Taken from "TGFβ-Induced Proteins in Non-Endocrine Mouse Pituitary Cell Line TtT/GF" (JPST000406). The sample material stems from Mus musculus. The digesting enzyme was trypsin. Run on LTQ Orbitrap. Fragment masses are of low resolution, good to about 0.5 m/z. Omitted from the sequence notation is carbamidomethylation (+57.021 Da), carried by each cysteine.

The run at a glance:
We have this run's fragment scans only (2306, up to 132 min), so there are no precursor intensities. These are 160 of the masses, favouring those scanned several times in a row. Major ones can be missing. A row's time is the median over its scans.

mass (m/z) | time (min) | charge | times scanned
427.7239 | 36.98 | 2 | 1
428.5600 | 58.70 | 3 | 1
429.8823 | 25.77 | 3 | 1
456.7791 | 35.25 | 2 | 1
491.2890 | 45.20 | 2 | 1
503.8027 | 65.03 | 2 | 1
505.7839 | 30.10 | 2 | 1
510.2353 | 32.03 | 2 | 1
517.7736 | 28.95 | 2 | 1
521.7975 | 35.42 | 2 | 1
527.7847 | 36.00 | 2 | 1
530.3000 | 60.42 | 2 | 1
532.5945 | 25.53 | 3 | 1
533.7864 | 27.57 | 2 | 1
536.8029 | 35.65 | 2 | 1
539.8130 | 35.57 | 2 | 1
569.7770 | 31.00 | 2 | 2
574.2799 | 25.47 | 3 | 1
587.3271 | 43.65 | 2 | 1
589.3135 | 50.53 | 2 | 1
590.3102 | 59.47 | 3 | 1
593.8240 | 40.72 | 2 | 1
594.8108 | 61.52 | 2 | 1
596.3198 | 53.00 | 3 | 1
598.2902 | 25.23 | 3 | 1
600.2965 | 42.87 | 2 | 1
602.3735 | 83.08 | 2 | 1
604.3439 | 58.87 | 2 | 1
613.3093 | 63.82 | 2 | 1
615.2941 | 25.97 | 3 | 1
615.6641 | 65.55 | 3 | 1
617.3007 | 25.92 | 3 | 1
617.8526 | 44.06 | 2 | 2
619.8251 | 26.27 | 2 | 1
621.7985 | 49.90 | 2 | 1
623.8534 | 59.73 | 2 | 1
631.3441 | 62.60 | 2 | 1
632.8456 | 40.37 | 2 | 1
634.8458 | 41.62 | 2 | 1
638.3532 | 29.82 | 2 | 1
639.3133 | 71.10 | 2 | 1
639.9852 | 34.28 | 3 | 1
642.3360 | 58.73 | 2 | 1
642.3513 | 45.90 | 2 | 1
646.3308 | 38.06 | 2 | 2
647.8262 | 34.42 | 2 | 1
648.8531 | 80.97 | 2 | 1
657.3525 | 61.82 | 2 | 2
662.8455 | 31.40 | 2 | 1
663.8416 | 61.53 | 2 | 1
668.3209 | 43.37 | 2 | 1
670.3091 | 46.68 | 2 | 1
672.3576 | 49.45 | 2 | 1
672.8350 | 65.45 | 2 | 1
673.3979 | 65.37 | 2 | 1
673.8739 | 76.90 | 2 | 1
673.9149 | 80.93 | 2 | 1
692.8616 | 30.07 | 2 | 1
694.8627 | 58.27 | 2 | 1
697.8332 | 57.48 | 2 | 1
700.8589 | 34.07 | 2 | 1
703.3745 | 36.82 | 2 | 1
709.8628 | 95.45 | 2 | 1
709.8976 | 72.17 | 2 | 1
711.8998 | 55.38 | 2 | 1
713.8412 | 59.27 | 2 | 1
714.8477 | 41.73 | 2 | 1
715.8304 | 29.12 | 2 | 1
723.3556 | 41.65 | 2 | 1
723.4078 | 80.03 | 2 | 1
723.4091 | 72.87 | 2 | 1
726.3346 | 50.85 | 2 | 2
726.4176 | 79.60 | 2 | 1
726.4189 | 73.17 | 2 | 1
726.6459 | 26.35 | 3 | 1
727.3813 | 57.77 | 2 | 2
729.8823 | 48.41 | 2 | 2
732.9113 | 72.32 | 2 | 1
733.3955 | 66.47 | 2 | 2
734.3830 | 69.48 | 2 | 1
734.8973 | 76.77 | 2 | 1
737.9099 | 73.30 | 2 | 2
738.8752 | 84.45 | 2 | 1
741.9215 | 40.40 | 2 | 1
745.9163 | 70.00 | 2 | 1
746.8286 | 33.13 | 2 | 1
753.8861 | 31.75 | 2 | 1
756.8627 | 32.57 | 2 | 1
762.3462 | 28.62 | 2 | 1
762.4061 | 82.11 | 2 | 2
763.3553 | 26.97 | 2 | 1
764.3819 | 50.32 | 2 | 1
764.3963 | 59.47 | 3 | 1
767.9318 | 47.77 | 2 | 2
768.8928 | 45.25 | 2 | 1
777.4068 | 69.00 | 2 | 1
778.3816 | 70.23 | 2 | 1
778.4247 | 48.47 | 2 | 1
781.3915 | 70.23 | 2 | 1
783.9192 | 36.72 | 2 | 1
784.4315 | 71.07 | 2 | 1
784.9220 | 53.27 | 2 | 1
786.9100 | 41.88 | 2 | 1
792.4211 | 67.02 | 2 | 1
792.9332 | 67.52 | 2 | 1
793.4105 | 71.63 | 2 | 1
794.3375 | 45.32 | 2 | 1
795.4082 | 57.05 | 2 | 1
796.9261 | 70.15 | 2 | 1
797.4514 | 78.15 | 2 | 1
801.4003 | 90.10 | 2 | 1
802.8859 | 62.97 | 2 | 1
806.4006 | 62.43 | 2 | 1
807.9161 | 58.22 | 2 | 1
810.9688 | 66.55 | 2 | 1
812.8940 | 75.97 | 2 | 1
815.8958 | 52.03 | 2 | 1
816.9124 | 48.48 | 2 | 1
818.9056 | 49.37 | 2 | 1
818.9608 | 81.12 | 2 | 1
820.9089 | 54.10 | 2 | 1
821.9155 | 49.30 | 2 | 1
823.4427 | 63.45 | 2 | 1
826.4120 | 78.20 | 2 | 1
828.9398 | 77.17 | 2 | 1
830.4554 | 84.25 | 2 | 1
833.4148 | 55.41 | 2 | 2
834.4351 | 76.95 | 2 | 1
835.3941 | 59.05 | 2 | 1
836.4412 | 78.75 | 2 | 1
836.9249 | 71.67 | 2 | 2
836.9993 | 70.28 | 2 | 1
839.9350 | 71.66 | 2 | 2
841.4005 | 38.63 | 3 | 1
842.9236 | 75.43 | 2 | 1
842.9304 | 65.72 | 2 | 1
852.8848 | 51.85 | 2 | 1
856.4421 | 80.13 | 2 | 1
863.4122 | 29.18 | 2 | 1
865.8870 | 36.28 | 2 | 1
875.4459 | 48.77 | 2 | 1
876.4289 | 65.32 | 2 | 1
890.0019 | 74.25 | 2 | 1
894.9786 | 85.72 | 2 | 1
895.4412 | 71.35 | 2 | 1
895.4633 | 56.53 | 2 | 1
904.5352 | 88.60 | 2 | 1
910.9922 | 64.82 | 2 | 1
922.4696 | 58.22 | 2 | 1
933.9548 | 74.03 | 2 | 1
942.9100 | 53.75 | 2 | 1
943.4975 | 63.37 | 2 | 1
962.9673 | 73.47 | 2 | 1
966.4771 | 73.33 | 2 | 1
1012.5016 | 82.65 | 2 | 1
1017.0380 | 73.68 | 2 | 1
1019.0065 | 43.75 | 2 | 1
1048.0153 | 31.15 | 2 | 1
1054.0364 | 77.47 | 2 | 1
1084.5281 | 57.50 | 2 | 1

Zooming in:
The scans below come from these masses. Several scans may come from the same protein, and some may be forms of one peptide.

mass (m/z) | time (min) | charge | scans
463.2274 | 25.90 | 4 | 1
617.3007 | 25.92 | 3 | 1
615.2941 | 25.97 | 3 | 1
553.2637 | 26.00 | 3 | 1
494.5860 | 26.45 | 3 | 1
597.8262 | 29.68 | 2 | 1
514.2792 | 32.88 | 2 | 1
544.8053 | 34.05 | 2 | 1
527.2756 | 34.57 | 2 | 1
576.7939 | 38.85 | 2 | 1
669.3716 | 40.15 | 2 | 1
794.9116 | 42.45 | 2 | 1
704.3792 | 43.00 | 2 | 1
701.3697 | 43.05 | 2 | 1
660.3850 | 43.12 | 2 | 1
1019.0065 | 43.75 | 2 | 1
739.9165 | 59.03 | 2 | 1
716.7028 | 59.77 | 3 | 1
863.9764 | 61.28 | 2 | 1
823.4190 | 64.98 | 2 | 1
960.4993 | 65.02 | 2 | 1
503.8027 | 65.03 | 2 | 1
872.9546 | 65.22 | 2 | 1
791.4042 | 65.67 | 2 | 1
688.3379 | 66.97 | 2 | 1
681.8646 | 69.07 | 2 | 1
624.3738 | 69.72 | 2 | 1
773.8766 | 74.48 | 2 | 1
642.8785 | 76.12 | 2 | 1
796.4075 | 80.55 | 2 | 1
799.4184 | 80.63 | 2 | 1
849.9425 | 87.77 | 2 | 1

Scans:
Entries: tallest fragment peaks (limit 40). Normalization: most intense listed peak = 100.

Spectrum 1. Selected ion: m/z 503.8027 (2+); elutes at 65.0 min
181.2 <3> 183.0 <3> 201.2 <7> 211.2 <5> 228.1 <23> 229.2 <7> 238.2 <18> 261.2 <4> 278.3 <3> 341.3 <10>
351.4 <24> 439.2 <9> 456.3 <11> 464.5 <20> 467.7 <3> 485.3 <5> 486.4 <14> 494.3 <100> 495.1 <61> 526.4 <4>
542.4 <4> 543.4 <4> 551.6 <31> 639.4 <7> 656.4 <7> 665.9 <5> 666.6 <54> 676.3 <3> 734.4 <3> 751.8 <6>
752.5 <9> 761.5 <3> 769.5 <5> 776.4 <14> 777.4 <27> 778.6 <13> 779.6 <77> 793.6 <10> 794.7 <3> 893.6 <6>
Candidates:
1) LNLDSIIGR[+6.0201] (prob. 99%)
Assignments: y1 181.2, y2 238.2, y3 351.4, y4 464.5, y5 551.6, y6 666.6, y7 779.6, y8 893.6, b2 228.1, b3 341.3, b4 456.3, b5 543.4, b6 656.4, b7 769.5, y7-H2O 761.5, b2-NH3 211.2, b4-NH3 439.2, b5-NH3 526.4, b6-NH3 639.4, b7-NH3 752.5, precursor-H2O++ 494.3

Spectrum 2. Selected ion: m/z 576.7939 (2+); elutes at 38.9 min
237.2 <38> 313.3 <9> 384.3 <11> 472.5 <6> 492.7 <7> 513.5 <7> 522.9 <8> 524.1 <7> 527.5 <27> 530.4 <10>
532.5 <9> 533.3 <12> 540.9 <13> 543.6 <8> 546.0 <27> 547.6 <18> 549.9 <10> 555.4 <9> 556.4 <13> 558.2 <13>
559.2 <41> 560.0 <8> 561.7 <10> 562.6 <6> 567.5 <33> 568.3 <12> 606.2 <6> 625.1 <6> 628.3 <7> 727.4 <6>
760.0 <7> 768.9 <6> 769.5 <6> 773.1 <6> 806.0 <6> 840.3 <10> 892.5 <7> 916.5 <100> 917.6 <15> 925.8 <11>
Candidates:
1) VHFEDVLCK[+6.0201] (prob. 99%)
Assignments: y2 313.3, y6 769.5, y7 916.5, y8++ 527.5, b2 237.2, b3 384.3, b4 513.5, b5 628.3, b6 727.4, precursor-H2O++ 567.5, y7 isotope 917.6

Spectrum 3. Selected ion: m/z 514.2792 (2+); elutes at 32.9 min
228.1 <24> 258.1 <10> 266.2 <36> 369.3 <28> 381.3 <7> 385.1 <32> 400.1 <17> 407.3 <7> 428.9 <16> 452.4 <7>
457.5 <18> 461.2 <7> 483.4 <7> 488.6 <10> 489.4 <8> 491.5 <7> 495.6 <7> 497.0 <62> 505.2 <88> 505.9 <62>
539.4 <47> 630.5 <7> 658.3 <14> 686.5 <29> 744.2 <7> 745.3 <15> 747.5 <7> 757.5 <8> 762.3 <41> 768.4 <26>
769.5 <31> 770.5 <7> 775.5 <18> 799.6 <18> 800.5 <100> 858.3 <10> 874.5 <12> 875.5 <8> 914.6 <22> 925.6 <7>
Candidates:
1) INNFSADIK[+6.0201] (prob. 99%)
Assignments: y2 266.2, y3 381.3, y4 452.4, y5 539.4, y6 686.5, y7 800.5, y8 914.6, b2 228.1, b7 762.3, b6-NH3 630.5, b7-H2O 744.2, b7-NH3 745.3, precursor-H2O++ 505.2

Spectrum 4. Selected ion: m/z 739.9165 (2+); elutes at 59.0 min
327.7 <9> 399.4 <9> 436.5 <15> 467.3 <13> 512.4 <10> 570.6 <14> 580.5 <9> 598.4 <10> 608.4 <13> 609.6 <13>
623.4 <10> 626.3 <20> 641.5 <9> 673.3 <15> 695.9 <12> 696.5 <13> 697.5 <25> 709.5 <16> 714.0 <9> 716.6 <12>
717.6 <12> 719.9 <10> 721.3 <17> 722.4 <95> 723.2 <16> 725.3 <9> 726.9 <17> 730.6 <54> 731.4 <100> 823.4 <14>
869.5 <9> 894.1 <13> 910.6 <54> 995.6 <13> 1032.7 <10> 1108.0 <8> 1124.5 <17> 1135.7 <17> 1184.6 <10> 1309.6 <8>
Candidates:
1) QLLTLSNELSQAR[+6.0201] (prob. 99%)
Assignments: y4 467.3, y5 580.5, y6 709.5, y7 823.4, y8 910.6, y9++ 512.4, y10 1124.5, b9-NH3 995.6, precursor-H2O++ 731.4

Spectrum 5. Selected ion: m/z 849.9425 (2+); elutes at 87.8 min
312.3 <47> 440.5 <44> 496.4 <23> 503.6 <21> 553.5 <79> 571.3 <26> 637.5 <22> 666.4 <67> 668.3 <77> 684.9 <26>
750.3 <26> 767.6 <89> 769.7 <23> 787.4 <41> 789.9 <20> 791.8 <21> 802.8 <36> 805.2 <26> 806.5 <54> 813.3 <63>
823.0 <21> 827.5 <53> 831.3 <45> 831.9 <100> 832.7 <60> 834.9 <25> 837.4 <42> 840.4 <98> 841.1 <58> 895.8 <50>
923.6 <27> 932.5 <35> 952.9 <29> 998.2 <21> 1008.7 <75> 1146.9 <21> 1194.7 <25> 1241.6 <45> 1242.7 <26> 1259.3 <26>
Candidates:
1) SSSENSVLQTLLQMR[+6.0201] (prob. 99%)
Assignments: y2 312.3, y3 440.5, y4 553.5, y5 666.4, y6 767.6, y7 895.8, y8 1008.7, y14++ 806.5, b9 932.5, precursor-H2O++ 841.1

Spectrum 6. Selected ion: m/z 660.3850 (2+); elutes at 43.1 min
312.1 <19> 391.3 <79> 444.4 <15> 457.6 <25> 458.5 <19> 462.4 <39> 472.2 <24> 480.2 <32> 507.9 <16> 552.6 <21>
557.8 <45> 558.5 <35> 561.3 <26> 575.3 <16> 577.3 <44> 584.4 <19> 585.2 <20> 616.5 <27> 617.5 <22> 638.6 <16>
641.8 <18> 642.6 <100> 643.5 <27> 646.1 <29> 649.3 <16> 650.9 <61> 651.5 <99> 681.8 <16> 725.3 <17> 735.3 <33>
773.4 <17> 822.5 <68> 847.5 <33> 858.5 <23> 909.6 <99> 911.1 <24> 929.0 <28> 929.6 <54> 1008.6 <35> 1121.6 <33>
Candidates:
1) VVLVSSASDAPLR[+6.0201] (prob. 99%)
Assignments: y3 391.3, y4 462.4, y5 577.3, y7 735.3, y8 822.5, y9 909.6, y10 1008.6, y11 1121.6, y11++ 561.3, b3 312.1, b6 585.2, b9 858.5, b10 929.6, y4-H2O 444.4, y11-H2O++ 552.6, b5-H2O 480.2, b8-H2O 725.3, precursor-H2O++ 651.5

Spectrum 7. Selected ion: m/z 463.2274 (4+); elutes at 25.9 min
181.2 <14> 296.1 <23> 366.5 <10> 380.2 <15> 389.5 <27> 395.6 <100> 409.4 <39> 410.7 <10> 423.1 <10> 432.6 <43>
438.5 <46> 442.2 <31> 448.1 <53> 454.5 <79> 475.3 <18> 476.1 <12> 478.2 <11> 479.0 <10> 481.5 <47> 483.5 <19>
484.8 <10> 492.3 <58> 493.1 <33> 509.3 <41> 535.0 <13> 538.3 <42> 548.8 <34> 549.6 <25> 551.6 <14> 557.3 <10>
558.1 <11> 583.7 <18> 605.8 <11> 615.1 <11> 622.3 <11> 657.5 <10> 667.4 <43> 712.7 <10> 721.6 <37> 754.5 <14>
Candidates:
1) HNQELHSHLSEEIDR[+6.0201] (prob. 99%)
Assignments: y1 181.2, y2 296.1, y3 409.4, y4 538.3, y5 667.4, y6 754.5, y10++ 615.1, y11+++ 448.1, b3 380.2, b4 509.3, b5 622.3, b8++ 492.3, b9++ 548.8, b9+++ 366.5, b10+++ 395.6, b11+++ 438.5, b12++ 721.6, b12+++ 481.5

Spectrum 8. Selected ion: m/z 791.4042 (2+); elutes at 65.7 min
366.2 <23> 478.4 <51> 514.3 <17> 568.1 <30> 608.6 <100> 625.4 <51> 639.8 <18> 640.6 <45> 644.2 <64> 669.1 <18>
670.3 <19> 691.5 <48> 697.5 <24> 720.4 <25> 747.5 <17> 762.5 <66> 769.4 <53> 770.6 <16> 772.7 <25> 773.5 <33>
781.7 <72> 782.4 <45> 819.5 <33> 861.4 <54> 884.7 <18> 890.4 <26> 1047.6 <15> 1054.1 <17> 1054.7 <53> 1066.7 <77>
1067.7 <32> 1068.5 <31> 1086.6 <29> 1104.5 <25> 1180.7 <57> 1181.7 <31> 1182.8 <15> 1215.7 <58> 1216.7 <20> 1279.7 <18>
Candidates:
1) STGGPGAGLCVFPLDK[+6.0201] (prob. 99%)
Assignments: y4 478.4, y5 625.4, y7 884.7, y9 1054.7, y12 1279.7, y12++ 640.6, y13++ 669.1, y14++ 697.5, b12 1104.5, b12-H2O 1086.6, a9 670.3, precursor-H2O++ 782.4

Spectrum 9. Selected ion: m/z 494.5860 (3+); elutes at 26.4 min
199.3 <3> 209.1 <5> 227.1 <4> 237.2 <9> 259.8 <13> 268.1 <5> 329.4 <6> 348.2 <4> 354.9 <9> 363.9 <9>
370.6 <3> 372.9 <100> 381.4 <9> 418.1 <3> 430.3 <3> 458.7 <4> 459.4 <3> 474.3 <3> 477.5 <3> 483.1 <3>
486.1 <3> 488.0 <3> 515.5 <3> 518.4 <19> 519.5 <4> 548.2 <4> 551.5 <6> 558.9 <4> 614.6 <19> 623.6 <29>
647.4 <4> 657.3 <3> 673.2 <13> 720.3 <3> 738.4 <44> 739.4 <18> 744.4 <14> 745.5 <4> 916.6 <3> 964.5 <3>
Candidates:
1) HVESIGDPEHISR[+6.0201] (prob. 99%)
Assignments: y2 268.1, y3 381.4, y4 518.4, y4++ 259.8, y5 647.4, y6 744.4, y6++ 372.9, y7++ 430.3, y8 916.6, y8++ 458.7, y9++ 515.5, y10++ 558.9, y11++ 623.6, y12++ 673.2, b2 237.2, b4++ 227.1, b7 738.4, b9 964.5, b10++ 551.5, y6-H2O++ 363.9, y11-H2O++ 614.6, b3-H2O 348.2, a2 209.1, y4 isotope 519.5, b7 isotope 739.4, y6 isotope 745.5

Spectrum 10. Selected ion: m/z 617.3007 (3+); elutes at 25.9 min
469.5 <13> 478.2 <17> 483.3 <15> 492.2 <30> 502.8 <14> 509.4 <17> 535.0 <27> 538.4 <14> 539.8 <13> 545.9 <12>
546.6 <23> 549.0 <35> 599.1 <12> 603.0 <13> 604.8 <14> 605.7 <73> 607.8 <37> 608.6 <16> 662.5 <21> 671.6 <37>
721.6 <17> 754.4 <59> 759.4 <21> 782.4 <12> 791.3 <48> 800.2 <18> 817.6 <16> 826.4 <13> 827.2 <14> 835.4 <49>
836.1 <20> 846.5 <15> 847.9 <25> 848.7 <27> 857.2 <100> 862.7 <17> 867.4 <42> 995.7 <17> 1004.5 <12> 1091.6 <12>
The same neutral mass as scan 7, at another charge and at about the same time. The peaks in common include scan 7's b4, b9++, b12++, y4 and y6.
Candidates:
1) HNQELHSHLSEEIDR[+6.0201] (prob. 99%)
Assignments: y4 538.4, y6 754.4, y7 867.4, y8 1004.5, y8++ 502.8, y9 1091.6, y9++ 546.6, y11++ 671.6, y13++ 800.2, y14++ 857.2, b4 509.4, b6 759.4, b7 846.5, b9++ 549.0, b12++ 721.6, b14++ 835.4, b8-H2O++ 483.3, b8++ or b4-NH3 492.2

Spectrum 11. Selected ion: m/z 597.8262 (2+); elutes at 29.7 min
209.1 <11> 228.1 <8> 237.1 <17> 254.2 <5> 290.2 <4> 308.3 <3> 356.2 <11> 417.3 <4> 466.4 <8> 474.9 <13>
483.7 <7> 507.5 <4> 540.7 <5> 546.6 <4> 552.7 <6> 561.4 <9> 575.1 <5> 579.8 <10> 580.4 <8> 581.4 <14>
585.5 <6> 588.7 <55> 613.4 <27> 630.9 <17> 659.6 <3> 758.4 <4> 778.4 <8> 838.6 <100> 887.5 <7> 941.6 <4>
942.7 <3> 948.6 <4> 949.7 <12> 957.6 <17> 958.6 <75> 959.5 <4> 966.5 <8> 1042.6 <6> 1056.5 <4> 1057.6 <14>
Candidates:
1) HVAEVLEYTK[+6.0201] (prob. 99%)
Assignments: y2 254.2, y3 417.3, y6 758.4, y7 887.5, y8 958.6, y9 1057.6, b2 237.1, b3 308.3, b7 778.4, b9 1042.6, b3-H2O 290.2, a2 209.1, precursor-H2O++ 588.7, y8 isotope 959.5

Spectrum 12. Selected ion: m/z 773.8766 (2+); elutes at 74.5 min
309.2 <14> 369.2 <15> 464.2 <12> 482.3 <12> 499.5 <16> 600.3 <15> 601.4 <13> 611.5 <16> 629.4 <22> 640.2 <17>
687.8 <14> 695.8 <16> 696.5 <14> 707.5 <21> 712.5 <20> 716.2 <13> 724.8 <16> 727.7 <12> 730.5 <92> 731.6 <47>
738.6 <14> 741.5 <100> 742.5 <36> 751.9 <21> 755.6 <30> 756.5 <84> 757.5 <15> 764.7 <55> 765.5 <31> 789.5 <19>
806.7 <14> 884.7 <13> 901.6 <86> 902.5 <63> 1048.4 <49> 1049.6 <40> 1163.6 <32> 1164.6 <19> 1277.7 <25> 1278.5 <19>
Candidates:
1) VGINDFCPMGFGVK[+6.0201] (prob. 99%)
Assignments: y3 309.2, y7 741.5, y8 901.6, y9 1048.4, y10 1163.6, y11 1277.7, b5 499.5, b5-NH3 482.3, b6-NH3 629.4, b7-NH3 789.5, precursor-H2O++ 764.7, y7 isotope 742.5, y8 isotope 902.5, y9 isotope 1049.6, y10 isotope 1164.6, y11 isotope 1278.5

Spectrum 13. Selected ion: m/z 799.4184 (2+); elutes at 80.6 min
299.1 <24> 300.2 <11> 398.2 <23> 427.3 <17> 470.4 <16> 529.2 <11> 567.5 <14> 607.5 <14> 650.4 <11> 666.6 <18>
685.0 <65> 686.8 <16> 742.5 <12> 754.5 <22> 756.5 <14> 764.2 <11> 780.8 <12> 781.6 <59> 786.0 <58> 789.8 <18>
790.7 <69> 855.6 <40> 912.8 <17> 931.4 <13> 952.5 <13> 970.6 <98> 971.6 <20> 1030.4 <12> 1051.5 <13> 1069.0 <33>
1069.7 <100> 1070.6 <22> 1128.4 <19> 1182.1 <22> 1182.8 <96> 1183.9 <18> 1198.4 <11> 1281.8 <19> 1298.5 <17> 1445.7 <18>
Candidates:
1) NDSVIVDTFHGLFK[+6.0201] (prob. 99%)
Assignments: y4 470.4, y5 607.5, y6 754.5, y7 855.6, y8 970.6, y9 1069.7, y10 1182.8, y11 1281.8, y12++ 685.0, y13++ 742.5, b5 529.2, b10 1128.4, b12 1298.5, b13 1445.7, y8-H2O 952.5, b3-H2O 299.1, b4-H2O 398.2, precursor-H2O++ 790.7, y8 isotope 971.6, y9 isotope 1070.6, y10 isotope 1183.9

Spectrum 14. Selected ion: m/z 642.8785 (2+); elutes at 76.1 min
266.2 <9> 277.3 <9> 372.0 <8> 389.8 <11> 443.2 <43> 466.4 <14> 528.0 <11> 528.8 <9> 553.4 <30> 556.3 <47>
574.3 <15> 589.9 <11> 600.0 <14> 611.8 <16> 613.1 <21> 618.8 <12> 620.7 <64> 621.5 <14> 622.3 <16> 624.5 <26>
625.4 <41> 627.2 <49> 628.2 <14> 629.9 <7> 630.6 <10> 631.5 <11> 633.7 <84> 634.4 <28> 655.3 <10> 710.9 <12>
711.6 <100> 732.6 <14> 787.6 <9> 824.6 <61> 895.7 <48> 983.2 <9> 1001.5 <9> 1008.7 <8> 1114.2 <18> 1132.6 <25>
Candidates:
1) EFLALASSSLLK[+6.0201] (prob. 99%)
Assignments: y2 266.2, y4 466.4, y5 553.4, y7 711.6, y8 824.6, y9 895.7, y10 1008.7, b2 277.3, b5 574.3, b7 732.6, b11 1132.6, b3-H2O 372.0, b4-H2O 443.2, b5-H2O 556.3, precursor-H2O++ 633.7

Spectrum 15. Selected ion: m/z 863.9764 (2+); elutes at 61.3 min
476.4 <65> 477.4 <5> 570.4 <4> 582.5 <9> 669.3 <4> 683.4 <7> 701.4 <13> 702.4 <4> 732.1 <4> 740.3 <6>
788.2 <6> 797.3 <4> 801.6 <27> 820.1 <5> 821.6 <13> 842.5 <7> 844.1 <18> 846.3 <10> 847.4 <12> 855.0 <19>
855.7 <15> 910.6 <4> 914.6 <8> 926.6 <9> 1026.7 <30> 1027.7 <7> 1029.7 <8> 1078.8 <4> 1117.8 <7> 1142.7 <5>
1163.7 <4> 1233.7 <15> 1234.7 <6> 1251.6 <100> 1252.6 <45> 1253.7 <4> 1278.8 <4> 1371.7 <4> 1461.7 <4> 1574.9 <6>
Candidates:
1) FTISDHPQPIDPLLK[+6.0201] (prob. 99%)
Assignments: y4 476.4, y7 801.6, y9 1026.7, y10 1163.7, y10++ 582.5, y11 1278.8, b6 701.4, b8 926.6, b11 1251.6, b13 1461.7, b14 1574.9, b11-H2O 1233.7, precursor-H2O++ 855.0, y4 isotope 477.4, b6 isotope 702.4, y9 isotope 1027.7, b11 isotope 1252.6

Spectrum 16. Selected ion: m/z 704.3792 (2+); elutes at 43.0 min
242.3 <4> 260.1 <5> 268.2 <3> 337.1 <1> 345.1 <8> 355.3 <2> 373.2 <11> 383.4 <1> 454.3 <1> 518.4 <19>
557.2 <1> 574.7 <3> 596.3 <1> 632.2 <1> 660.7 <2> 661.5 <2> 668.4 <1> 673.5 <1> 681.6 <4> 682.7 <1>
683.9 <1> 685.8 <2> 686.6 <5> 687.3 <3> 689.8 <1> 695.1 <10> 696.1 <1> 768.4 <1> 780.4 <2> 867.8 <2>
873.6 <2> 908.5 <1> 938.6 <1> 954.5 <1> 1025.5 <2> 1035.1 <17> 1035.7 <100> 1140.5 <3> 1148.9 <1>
Candidates:
1) TSAIPASVNLADSR[+6.0201] (prob. 99%)
Assignments: y2 268.2, y6 681.6, y10 1035.7, y10++ 518.4, y11++ 574.7, b3 260.1, b4 373.2, b11 1025.5, b12 1140.5, b3-H2O 242.3, a4 345.1, precursor-H2O++ 695.1, y6 isotope 682.7

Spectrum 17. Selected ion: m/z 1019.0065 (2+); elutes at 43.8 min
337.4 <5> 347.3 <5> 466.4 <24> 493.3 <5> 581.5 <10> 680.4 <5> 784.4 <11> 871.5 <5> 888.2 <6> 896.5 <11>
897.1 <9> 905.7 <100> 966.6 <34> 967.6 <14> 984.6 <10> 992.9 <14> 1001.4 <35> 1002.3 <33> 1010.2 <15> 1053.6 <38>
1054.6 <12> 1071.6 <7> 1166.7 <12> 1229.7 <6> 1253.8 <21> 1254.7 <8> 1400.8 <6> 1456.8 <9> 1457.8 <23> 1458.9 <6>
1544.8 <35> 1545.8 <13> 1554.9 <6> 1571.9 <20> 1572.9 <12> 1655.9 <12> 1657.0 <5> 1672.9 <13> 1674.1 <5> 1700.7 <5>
Candidates:
1) NLHQSGFSLSGTQVDEGVR[+6.0201] (prob. 99%)
Assignments: y4 466.4, y5 581.5, y6 680.4, y9 966.6, y10 1053.6, y11 1166.7, y12 1253.8, y13 1400.8, y14 1457.8, y15 1544.8, y16 1672.9, y17++ 905.7, b4 493.3, b7 784.4, b8 871.5, b9 984.6, b10 1071.6, b12 1229.7, b14 1456.8, b15 1571.9, b16 1700.7, y16-NH3 1655.9, y17-H2O++ 896.5, b3-H2O 347.3, b15-NH3 1554.9, precursor-H2O++ 1010.2, y9 isotope 967.6, y12 isotope 1254.7, y14 isotope 1458.9, y15 isotope 1545.8, b15 isotope 1572.9, y16-NH3 isotope 1657.0, y16 isotope 1674.1

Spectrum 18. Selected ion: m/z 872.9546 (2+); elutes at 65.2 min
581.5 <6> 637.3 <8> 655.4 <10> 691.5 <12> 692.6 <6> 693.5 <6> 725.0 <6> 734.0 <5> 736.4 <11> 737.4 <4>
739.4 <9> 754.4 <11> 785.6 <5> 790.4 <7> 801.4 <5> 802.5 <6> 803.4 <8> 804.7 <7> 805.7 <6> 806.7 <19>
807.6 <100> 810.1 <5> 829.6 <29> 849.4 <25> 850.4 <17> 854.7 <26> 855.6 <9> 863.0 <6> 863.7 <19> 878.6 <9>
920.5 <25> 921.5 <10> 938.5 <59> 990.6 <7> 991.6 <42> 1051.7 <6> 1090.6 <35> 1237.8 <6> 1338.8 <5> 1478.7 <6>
Candidates:
1) FMQTFVLAPEGSVANK[+6.0201] (prob. 99%)
Assignments: y6 581.5, y8 807.6, y9 878.6, y10 991.6, y11 1090.6, y12 1237.8, y13 1338.8, y14++ 734.0, b5 655.4, b6 754.4, b8 938.5, b14 1478.7, y7-NH3 693.5, y14-H2O++ 725.0, b5-H2O 637.3, b6-H2O 736.4, b7-H2O 849.4, b8-H2O 920.5

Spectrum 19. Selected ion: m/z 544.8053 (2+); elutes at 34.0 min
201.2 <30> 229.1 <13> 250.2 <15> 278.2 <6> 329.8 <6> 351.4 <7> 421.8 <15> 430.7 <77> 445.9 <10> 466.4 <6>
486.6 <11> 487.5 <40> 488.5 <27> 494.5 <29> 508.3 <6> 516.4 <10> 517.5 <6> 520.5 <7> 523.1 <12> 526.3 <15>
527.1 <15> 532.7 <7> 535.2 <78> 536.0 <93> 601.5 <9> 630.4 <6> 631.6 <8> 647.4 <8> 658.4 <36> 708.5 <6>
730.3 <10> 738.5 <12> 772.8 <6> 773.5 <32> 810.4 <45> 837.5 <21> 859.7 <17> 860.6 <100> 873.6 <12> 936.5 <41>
Candidates:
1) DLSDGIHVVK[+6.0201] (prob. 99%)
Assignments: y3 351.4, y5 601.5, y6 658.4, y6++ 329.8, y7 773.5, y8 860.6, y8++ 430.7, y9++ 487.5, b2 229.1, b7 738.5, b8 837.5, b9 936.5, y8-H2O++ 421.8, a2 201.2, precursor-H2O++ 536.0

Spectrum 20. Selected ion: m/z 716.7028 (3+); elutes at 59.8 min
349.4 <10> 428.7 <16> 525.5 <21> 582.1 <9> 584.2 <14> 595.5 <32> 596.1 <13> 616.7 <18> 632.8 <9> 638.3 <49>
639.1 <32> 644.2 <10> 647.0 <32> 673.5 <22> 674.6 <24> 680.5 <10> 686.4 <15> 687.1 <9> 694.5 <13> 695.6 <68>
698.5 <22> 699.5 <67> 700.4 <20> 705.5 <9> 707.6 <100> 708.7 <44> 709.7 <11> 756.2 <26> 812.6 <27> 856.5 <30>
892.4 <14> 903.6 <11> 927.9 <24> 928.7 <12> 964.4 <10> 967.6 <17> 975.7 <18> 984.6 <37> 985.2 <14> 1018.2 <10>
Candidates:
1) ITQEVQGAHDGGVFALCALR[+6.0201] (prob. 99%)
Assignments: y4 525.5, y5 638.3, y7 856.5, y17++ 903.6, y18++ 967.6, y19++ 1018.2, b6 699.5, b9 964.4, b13++ 647.0, b16++ 812.6, b17++ 892.4, b18++ 927.9, b19++ 984.6, b19-H2O++ 975.7, b15++ or b7 756.2, b6 isotope 700.4

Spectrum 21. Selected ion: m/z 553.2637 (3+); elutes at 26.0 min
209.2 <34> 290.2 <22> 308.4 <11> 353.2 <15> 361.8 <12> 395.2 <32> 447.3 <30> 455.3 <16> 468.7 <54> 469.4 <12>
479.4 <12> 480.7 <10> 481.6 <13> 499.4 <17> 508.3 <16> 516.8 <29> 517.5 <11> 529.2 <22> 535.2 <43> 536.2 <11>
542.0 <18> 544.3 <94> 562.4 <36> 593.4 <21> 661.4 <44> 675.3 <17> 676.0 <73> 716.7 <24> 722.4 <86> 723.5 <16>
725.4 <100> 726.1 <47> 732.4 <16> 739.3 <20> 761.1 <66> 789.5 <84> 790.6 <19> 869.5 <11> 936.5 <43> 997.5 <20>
Candidates:
1) HAVGNNEFGAVDHER[+6.0201] (prob. 99%)
Assignments: y3 447.3, y4 562.4, y5 661.4, y6 732.4, y7 789.5, y7++ 395.2, y8 936.5, y8++ 468.7, y12++ 676.0, y13++ 725.4, y14++ 761.1, b2 209.2, b3 308.4, b5 479.4, b6 593.4, b7 722.4, b7++ 361.8, b8 869.5, b10 997.5, b10++ 499.4, b14++ 739.3, b3-H2O 290.2, b7 isotope 723.5, y7 isotope 790.6

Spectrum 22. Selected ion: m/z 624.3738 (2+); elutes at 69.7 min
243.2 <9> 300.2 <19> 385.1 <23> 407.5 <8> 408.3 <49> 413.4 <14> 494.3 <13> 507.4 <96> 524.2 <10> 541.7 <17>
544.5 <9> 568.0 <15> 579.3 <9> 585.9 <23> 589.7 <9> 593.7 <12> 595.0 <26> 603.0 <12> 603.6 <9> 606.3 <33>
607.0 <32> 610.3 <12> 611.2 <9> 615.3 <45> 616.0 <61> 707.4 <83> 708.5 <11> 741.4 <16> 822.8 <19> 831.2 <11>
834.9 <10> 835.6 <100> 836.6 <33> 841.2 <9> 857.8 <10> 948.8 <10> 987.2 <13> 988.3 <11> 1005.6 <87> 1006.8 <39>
Candidates:
1) LWLKRWAFK (prob. 90%)
Assignments: y5 707.4, y6 835.6, y7 948.8, y8++ 568.0, b2 300.2, b3 413.4, precursor-H2O++ 615.3, y5 isotope 708.5, y6 isotope 836.6

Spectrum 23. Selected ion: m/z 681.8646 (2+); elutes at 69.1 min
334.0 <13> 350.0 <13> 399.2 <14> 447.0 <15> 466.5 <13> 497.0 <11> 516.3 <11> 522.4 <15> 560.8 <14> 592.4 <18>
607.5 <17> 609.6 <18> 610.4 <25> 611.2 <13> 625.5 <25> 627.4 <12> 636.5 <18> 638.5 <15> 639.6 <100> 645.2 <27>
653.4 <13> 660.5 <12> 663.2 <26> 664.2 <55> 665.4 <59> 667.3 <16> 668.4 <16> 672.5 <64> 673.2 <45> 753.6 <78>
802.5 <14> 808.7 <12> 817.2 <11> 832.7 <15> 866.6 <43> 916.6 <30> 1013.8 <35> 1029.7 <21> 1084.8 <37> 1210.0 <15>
Candidates:
1) YDAFLASESLIK[+6.0201] (prob. 70%)
Assignments: y4 466.5, y7 753.6, y8 866.6, y9 1013.8, y10 1084.8, b5 610.4, b5-H2O 592.4, precursor-H2O++ 672.5

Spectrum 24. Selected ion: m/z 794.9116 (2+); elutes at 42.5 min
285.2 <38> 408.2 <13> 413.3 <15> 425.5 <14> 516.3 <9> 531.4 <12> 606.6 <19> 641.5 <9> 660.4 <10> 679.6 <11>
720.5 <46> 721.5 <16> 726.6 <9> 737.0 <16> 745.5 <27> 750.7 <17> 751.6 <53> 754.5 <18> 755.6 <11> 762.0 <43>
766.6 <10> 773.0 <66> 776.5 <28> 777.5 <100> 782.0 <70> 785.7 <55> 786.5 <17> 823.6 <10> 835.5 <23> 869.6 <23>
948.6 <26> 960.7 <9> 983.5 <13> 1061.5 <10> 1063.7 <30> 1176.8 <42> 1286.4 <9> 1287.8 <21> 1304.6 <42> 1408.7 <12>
Candidates:
1) FHQLDIDNPQSIR[+6.0201] (prob. 99%)
Assignments: y5 606.6, y6 720.5, y7 835.5, y8 948.6, y9 1063.7, y10 1176.8, y11 1304.6, b2 285.2, b3 413.3, b5 641.5, b6 754.5, b7 869.6, b8 983.5, b12 1408.7, y11-NH3 1287.8, precursor-H2O++ 785.7, b6 isotope 755.6

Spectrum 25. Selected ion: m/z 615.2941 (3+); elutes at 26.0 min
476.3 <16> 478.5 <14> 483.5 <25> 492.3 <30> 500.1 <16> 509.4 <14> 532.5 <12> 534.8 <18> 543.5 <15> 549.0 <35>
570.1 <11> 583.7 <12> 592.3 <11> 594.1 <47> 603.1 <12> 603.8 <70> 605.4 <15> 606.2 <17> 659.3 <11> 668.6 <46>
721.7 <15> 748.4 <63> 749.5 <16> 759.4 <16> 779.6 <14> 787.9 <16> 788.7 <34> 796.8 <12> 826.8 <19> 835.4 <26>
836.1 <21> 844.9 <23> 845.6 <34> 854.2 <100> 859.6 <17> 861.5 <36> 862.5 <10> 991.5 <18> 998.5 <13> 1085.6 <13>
Compared with scan 10, the neutral mass is about 6.02 Da lighter. The peaks in common include scan 10's b4, b6, b9++, b12++ and b14++. Moved by the same mass, divided by the ion's charge: that scan's y4 to 532.5, y6 to 748.4, y7 to 861.5, y8 to 998.5, y8++ to 500.1.
Candidates:
1) HNQELHSHLSEEIDR (prob. 99%)
Assignments: y4 532.5, y6 748.4, y7 861.5, y8 998.5, y8++ 500.1, y9 1085.6, y9++ 543.5, y11++ 668.6, y14++ 854.2, b4 509.4, b6 759.4, b9++ 549.0, b10++ 592.3, b12++ 721.7, b14++ 835.4, b5-NH3 605.4, b8++ or b4-NH3 492.3, y6 isotope 749.5, y7 isotope 862.5

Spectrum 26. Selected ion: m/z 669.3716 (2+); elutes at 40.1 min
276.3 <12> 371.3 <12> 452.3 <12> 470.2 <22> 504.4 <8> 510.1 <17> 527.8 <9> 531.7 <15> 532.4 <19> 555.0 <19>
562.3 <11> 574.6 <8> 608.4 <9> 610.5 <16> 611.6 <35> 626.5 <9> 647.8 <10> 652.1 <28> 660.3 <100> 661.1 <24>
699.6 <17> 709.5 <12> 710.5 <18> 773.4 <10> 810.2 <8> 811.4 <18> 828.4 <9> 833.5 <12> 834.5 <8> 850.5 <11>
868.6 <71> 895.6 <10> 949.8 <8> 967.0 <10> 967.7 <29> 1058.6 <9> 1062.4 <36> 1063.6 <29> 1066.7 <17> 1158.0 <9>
Candidates:
1) TAVVVGTVTDDVR[+6.0201] (prob. 99%)
Assignments: y4 510.1, y5 611.6, y6 710.5, y7 811.4, y8 868.6, y9 967.7, y10 1066.7, b4 371.3, b5 470.2, b9 828.4, b11 1058.6, y8-H2O 850.5, y9-H2O 949.8, y11-H2O++ 574.6, b5-H2O 452.3, b7-H2O 610.5, b8-H2O 709.5, precursor-H2O++ 660.3

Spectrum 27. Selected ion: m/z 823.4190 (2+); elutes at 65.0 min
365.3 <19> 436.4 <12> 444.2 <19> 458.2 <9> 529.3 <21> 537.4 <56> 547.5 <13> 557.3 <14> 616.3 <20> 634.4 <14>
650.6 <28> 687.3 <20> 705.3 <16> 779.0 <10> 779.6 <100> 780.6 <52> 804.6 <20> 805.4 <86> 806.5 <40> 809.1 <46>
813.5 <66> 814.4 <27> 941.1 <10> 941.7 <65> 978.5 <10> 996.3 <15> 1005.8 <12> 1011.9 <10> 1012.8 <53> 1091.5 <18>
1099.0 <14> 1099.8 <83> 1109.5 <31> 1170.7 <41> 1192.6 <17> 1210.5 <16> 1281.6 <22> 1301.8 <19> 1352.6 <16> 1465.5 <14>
Candidates:
1) ASGEMASAQYITAALR[+6.0201] (prob. 99%)
Assignments: y3 365.3, y4 436.4, y5 537.4, y6 650.6, y7 813.5, y8 941.7, y9 1012.8, y10 1099.8, y11 1170.7, y12 1301.8, b6 547.5, b7 634.4, b8 705.3, b10 996.3, b11 1109.5, b12 1210.5, b13 1281.6, b14 1352.6, b15 1465.5, y15-H2O++ 779.0, b5-H2O 458.2, b6-H2O 529.3, b7-H2O 616.3, b8-H2O 687.3, b10-H2O 978.5, b11-H2O 1091.5, b12-H2O 1192.6

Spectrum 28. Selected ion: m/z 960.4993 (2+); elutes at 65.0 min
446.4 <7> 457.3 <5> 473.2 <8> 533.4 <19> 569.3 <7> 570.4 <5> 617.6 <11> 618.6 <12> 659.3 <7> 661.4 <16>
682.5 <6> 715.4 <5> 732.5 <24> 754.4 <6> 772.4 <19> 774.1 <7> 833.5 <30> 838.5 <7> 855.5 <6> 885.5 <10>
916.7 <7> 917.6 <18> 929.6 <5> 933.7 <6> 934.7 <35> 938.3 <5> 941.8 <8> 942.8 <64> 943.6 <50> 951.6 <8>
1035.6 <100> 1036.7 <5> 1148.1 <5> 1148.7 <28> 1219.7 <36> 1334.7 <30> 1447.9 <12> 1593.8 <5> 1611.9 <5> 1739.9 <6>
Candidates:
1) IMEVIDAITTTAQSHQR[+6.0201] (prob. 99%)
Assignments: y3 446.4, y4 533.4, y5 661.4, y6 732.5, y7 833.5, y8 934.7, y9 1035.6, y10 1148.7, y11 1219.7, y12 1334.7, y13 1447.9, y14++ 774.1, y15++ 838.5, b4 473.2, b7 772.4, b8 885.5, b15 1611.9, b16 1739.9, y8-H2O 916.7, y8-NH3 917.6, b5-NH3 569.3, b7-H2O 754.4, b15-H2O 1593.8, precursor-H2O++ 951.6, y9 isotope 1036.7

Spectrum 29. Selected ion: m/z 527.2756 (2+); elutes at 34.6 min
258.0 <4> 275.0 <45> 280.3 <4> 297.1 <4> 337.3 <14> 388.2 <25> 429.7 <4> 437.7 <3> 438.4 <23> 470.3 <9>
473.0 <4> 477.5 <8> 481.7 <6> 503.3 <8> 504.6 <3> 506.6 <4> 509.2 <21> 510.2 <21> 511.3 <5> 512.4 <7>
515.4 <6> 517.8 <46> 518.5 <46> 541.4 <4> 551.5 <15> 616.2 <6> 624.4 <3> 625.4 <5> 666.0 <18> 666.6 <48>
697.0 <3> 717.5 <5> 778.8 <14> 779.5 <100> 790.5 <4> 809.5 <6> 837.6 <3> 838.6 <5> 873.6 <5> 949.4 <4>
Candidates:
1) NCIDITGVR[+6.0201] (prob. 99%)
Assignments: y2 280.3, y3 337.3, y4 438.4, y5 551.5, y6 666.6, y7 779.5, y8++ 470.3, b2 275.0, b3 388.2, b4 503.3, b5 616.2, b6 717.5, b8 873.6, b2-NH3 258.0, precursor-H2O++ 517.8

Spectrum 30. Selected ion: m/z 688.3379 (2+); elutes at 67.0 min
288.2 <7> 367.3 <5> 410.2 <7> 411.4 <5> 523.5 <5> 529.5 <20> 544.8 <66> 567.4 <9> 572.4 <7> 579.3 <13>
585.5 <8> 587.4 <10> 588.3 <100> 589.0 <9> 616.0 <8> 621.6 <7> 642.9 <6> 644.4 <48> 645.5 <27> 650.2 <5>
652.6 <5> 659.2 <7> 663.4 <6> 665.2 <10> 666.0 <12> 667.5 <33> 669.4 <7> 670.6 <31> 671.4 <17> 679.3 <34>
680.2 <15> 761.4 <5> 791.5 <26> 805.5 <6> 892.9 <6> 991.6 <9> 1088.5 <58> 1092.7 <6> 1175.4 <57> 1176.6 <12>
Candidates:
1) SISPSIFGGMDMK[+6.0201] (prob. 99%)
Assignments: y5 587.4, y6 644.4, y7 791.5, y9 991.6, y10 1088.5, y10++ 544.8, y11 1175.4, y11++ 588.3, b3 288.2, b6 585.5, b11 1092.7, y11-H2O++ 579.3, b4-H2O 367.3, b6-H2O 567.4, a8 761.4, precursor-H2O++ 679.3, y11 isotope 1176.6

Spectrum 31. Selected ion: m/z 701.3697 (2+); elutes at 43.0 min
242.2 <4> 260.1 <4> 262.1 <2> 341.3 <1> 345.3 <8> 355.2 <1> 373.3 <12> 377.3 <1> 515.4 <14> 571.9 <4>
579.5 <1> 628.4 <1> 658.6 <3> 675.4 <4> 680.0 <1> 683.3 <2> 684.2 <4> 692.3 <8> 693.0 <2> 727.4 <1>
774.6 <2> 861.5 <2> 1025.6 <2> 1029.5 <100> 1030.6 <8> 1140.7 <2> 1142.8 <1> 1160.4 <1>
Compared with scan 16, this peptide measures about 6.02 Da lighter. Shared peaks include that scan's b3, b4, b11 and b12. Moved by the same mass, divided by the ion's charge: that scan's y6 to 675.4, y10 to 1029.5, y10++ to 515.4, y11++ to 571.9.
Candidates:
1) TSAIPASVNLADSR (prob. 99%)
Assignments: y3 377.3, y6 675.4, y7 774.6, y10 1029.5, y10++ 515.4, y11++ 571.9, b3 260.1, b4 373.3, b7 628.4, b8 727.4, b11 1025.6, b12 1140.7, b3-H2O 242.2, b4-H2O 355.2, a4 345.3, precursor-H2O++ 692.3, y10 isotope 1030.6

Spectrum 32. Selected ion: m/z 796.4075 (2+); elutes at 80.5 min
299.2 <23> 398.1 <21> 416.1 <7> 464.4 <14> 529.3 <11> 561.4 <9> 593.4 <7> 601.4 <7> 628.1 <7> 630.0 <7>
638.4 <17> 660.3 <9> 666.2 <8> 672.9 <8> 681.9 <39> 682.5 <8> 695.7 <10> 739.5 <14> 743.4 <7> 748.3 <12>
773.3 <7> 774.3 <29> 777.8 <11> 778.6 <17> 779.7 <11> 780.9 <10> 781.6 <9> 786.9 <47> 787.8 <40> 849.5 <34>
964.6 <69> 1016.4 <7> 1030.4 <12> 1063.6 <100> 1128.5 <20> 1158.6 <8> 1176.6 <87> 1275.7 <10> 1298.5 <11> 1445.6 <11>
Against scan 13, the neutral mass is about 6.02 Da lighter. The peaks in common include scan 13's b5, b10, b12 and b13. Shifted by that mass: scan 13's y4 to 464.4, y5 to 601.4, y6 to 748.3, y7 to 849.5, y8 to 964.6.
Candidates:
1) NDSVIVDTFHGLFK (prob. 99%)
Assignments: y4 464.4, y5 601.4, y6 748.3, y7 849.5, y8 964.6, y9 1063.6, y10 1176.6, y11 1275.7, y11++ 638.4, y12++ 681.9, y13++ 739.5, b4 416.1, b5 529.3, b7 743.4, b10 1128.5, b11++ 593.4, b12 1298.5, b13 1445.6, y10-H2O 1158.6, y12-H2O++ 672.9, b3-H2O 299.2, b4-H2O 398.1, precursor-H2O++ 786.9

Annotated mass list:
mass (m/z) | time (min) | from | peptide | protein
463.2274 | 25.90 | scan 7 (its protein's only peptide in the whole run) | HNQELHSHLSEEIDR[+6.0201] | Triobp (rests on one peptide)
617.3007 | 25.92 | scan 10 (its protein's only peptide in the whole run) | HNQELHSHLSEEIDR[+6.0201] | Triobp (rests on one peptide)
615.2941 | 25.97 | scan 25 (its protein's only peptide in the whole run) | HNQELHSHLSEEIDR | Triobp (rests on one peptide)
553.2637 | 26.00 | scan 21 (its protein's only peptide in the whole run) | HAVGNNEFGAVDHER[+6.0201] | Pdp1 (rests on one peptide)
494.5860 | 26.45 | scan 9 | HVESIGDPEHISR[+6.0201] | Lrpap1
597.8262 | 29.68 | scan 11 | HVAEVLEYTK[+6.0201] | Eif2s1
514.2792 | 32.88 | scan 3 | INNFSADIK[+6.0201] | Pls3
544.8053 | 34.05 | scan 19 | DLSDGIHVVK[+6.0201] | Ckap4
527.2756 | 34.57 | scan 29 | NCIDITGVR[+6.0201] | Lman2
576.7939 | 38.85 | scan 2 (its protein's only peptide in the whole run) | VHFEDVLCK[+6.0201] | Niban2 (rests on one peptide)
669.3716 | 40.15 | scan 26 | TAVVVGTVTDDVR[+6.0201] | Rpl18
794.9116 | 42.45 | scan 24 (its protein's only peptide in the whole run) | FHQLDIDNPQSIR[+6.0201] | Cbr1 (rests on one peptide)
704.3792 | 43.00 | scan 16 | TSAIPASVNLADSR[+6.0201] | Srrm2
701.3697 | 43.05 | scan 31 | TSAIPASVNLADSR | Srrm2
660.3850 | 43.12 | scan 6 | VVLVSSASDAPLR[+6.0201] | Utrn
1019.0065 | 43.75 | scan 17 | NLHQSGFSLSGTQVDEGVR[+6.0201] | Dpysl3
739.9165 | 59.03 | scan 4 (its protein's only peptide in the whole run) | QLLTLSNELSQAR[+6.0201] | Ezr (rests on one peptide)
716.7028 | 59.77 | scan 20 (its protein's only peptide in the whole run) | ITQEVQGAHDGGVFALCALR[+6.0201] | Eml2 (rests on one peptide)
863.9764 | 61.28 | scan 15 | FTISDHPQPIDPLLK[+6.0201] | Cand1
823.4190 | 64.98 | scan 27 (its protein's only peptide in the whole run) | ASGEMASAQYITAALR[+6.0201] | Usp14 (rests on one peptide)
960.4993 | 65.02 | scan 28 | IMEVIDAITTTAQSHQR[+6.0201] | Pfkl
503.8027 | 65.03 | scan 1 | LNLDSIIGR[+6.0201] | Ppp1ca
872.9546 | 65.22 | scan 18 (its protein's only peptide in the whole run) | FMQTFVLAPEGSVANK[+6.0201] | G3bp1 (rests on one peptide)
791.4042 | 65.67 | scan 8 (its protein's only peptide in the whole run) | STGGPGAGLCVFPLDK[+6.0201] | Plxnb2 (rests on one peptide)
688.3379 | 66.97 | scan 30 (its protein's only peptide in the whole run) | SISPSIFGGMDMK[+6.0201] | Mcm5 (rests on one peptide)
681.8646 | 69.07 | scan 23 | YDAFLASESLIK[+6.0201] (uncertain) | Rpl10a, if the peptide is right
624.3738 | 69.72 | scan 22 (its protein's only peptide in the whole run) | LWLKRWAFK | Arhgef18 (rests on one peptide)
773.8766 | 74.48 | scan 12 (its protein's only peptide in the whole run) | VGINDFCPMGFGVK[+6.0201] | Bgn (rests on one peptide)
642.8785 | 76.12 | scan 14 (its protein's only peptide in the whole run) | EFLALASSSLLK[+6.0201] | Nckap1 (rests on one peptide)
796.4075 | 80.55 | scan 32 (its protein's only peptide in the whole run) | NDSVIVDTFHGLFK | Usp4 (or a close relative) (rests on one peptide)
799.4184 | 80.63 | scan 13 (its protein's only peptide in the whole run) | NDSVIVDTFHGLFK[+6.0201] | Usp4 (or a close relative) (rests on one peptide)
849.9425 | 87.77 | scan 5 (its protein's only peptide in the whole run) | SSSENSVLQTLLQMR[+6.0201] | Mrps35 (rests on one peptide)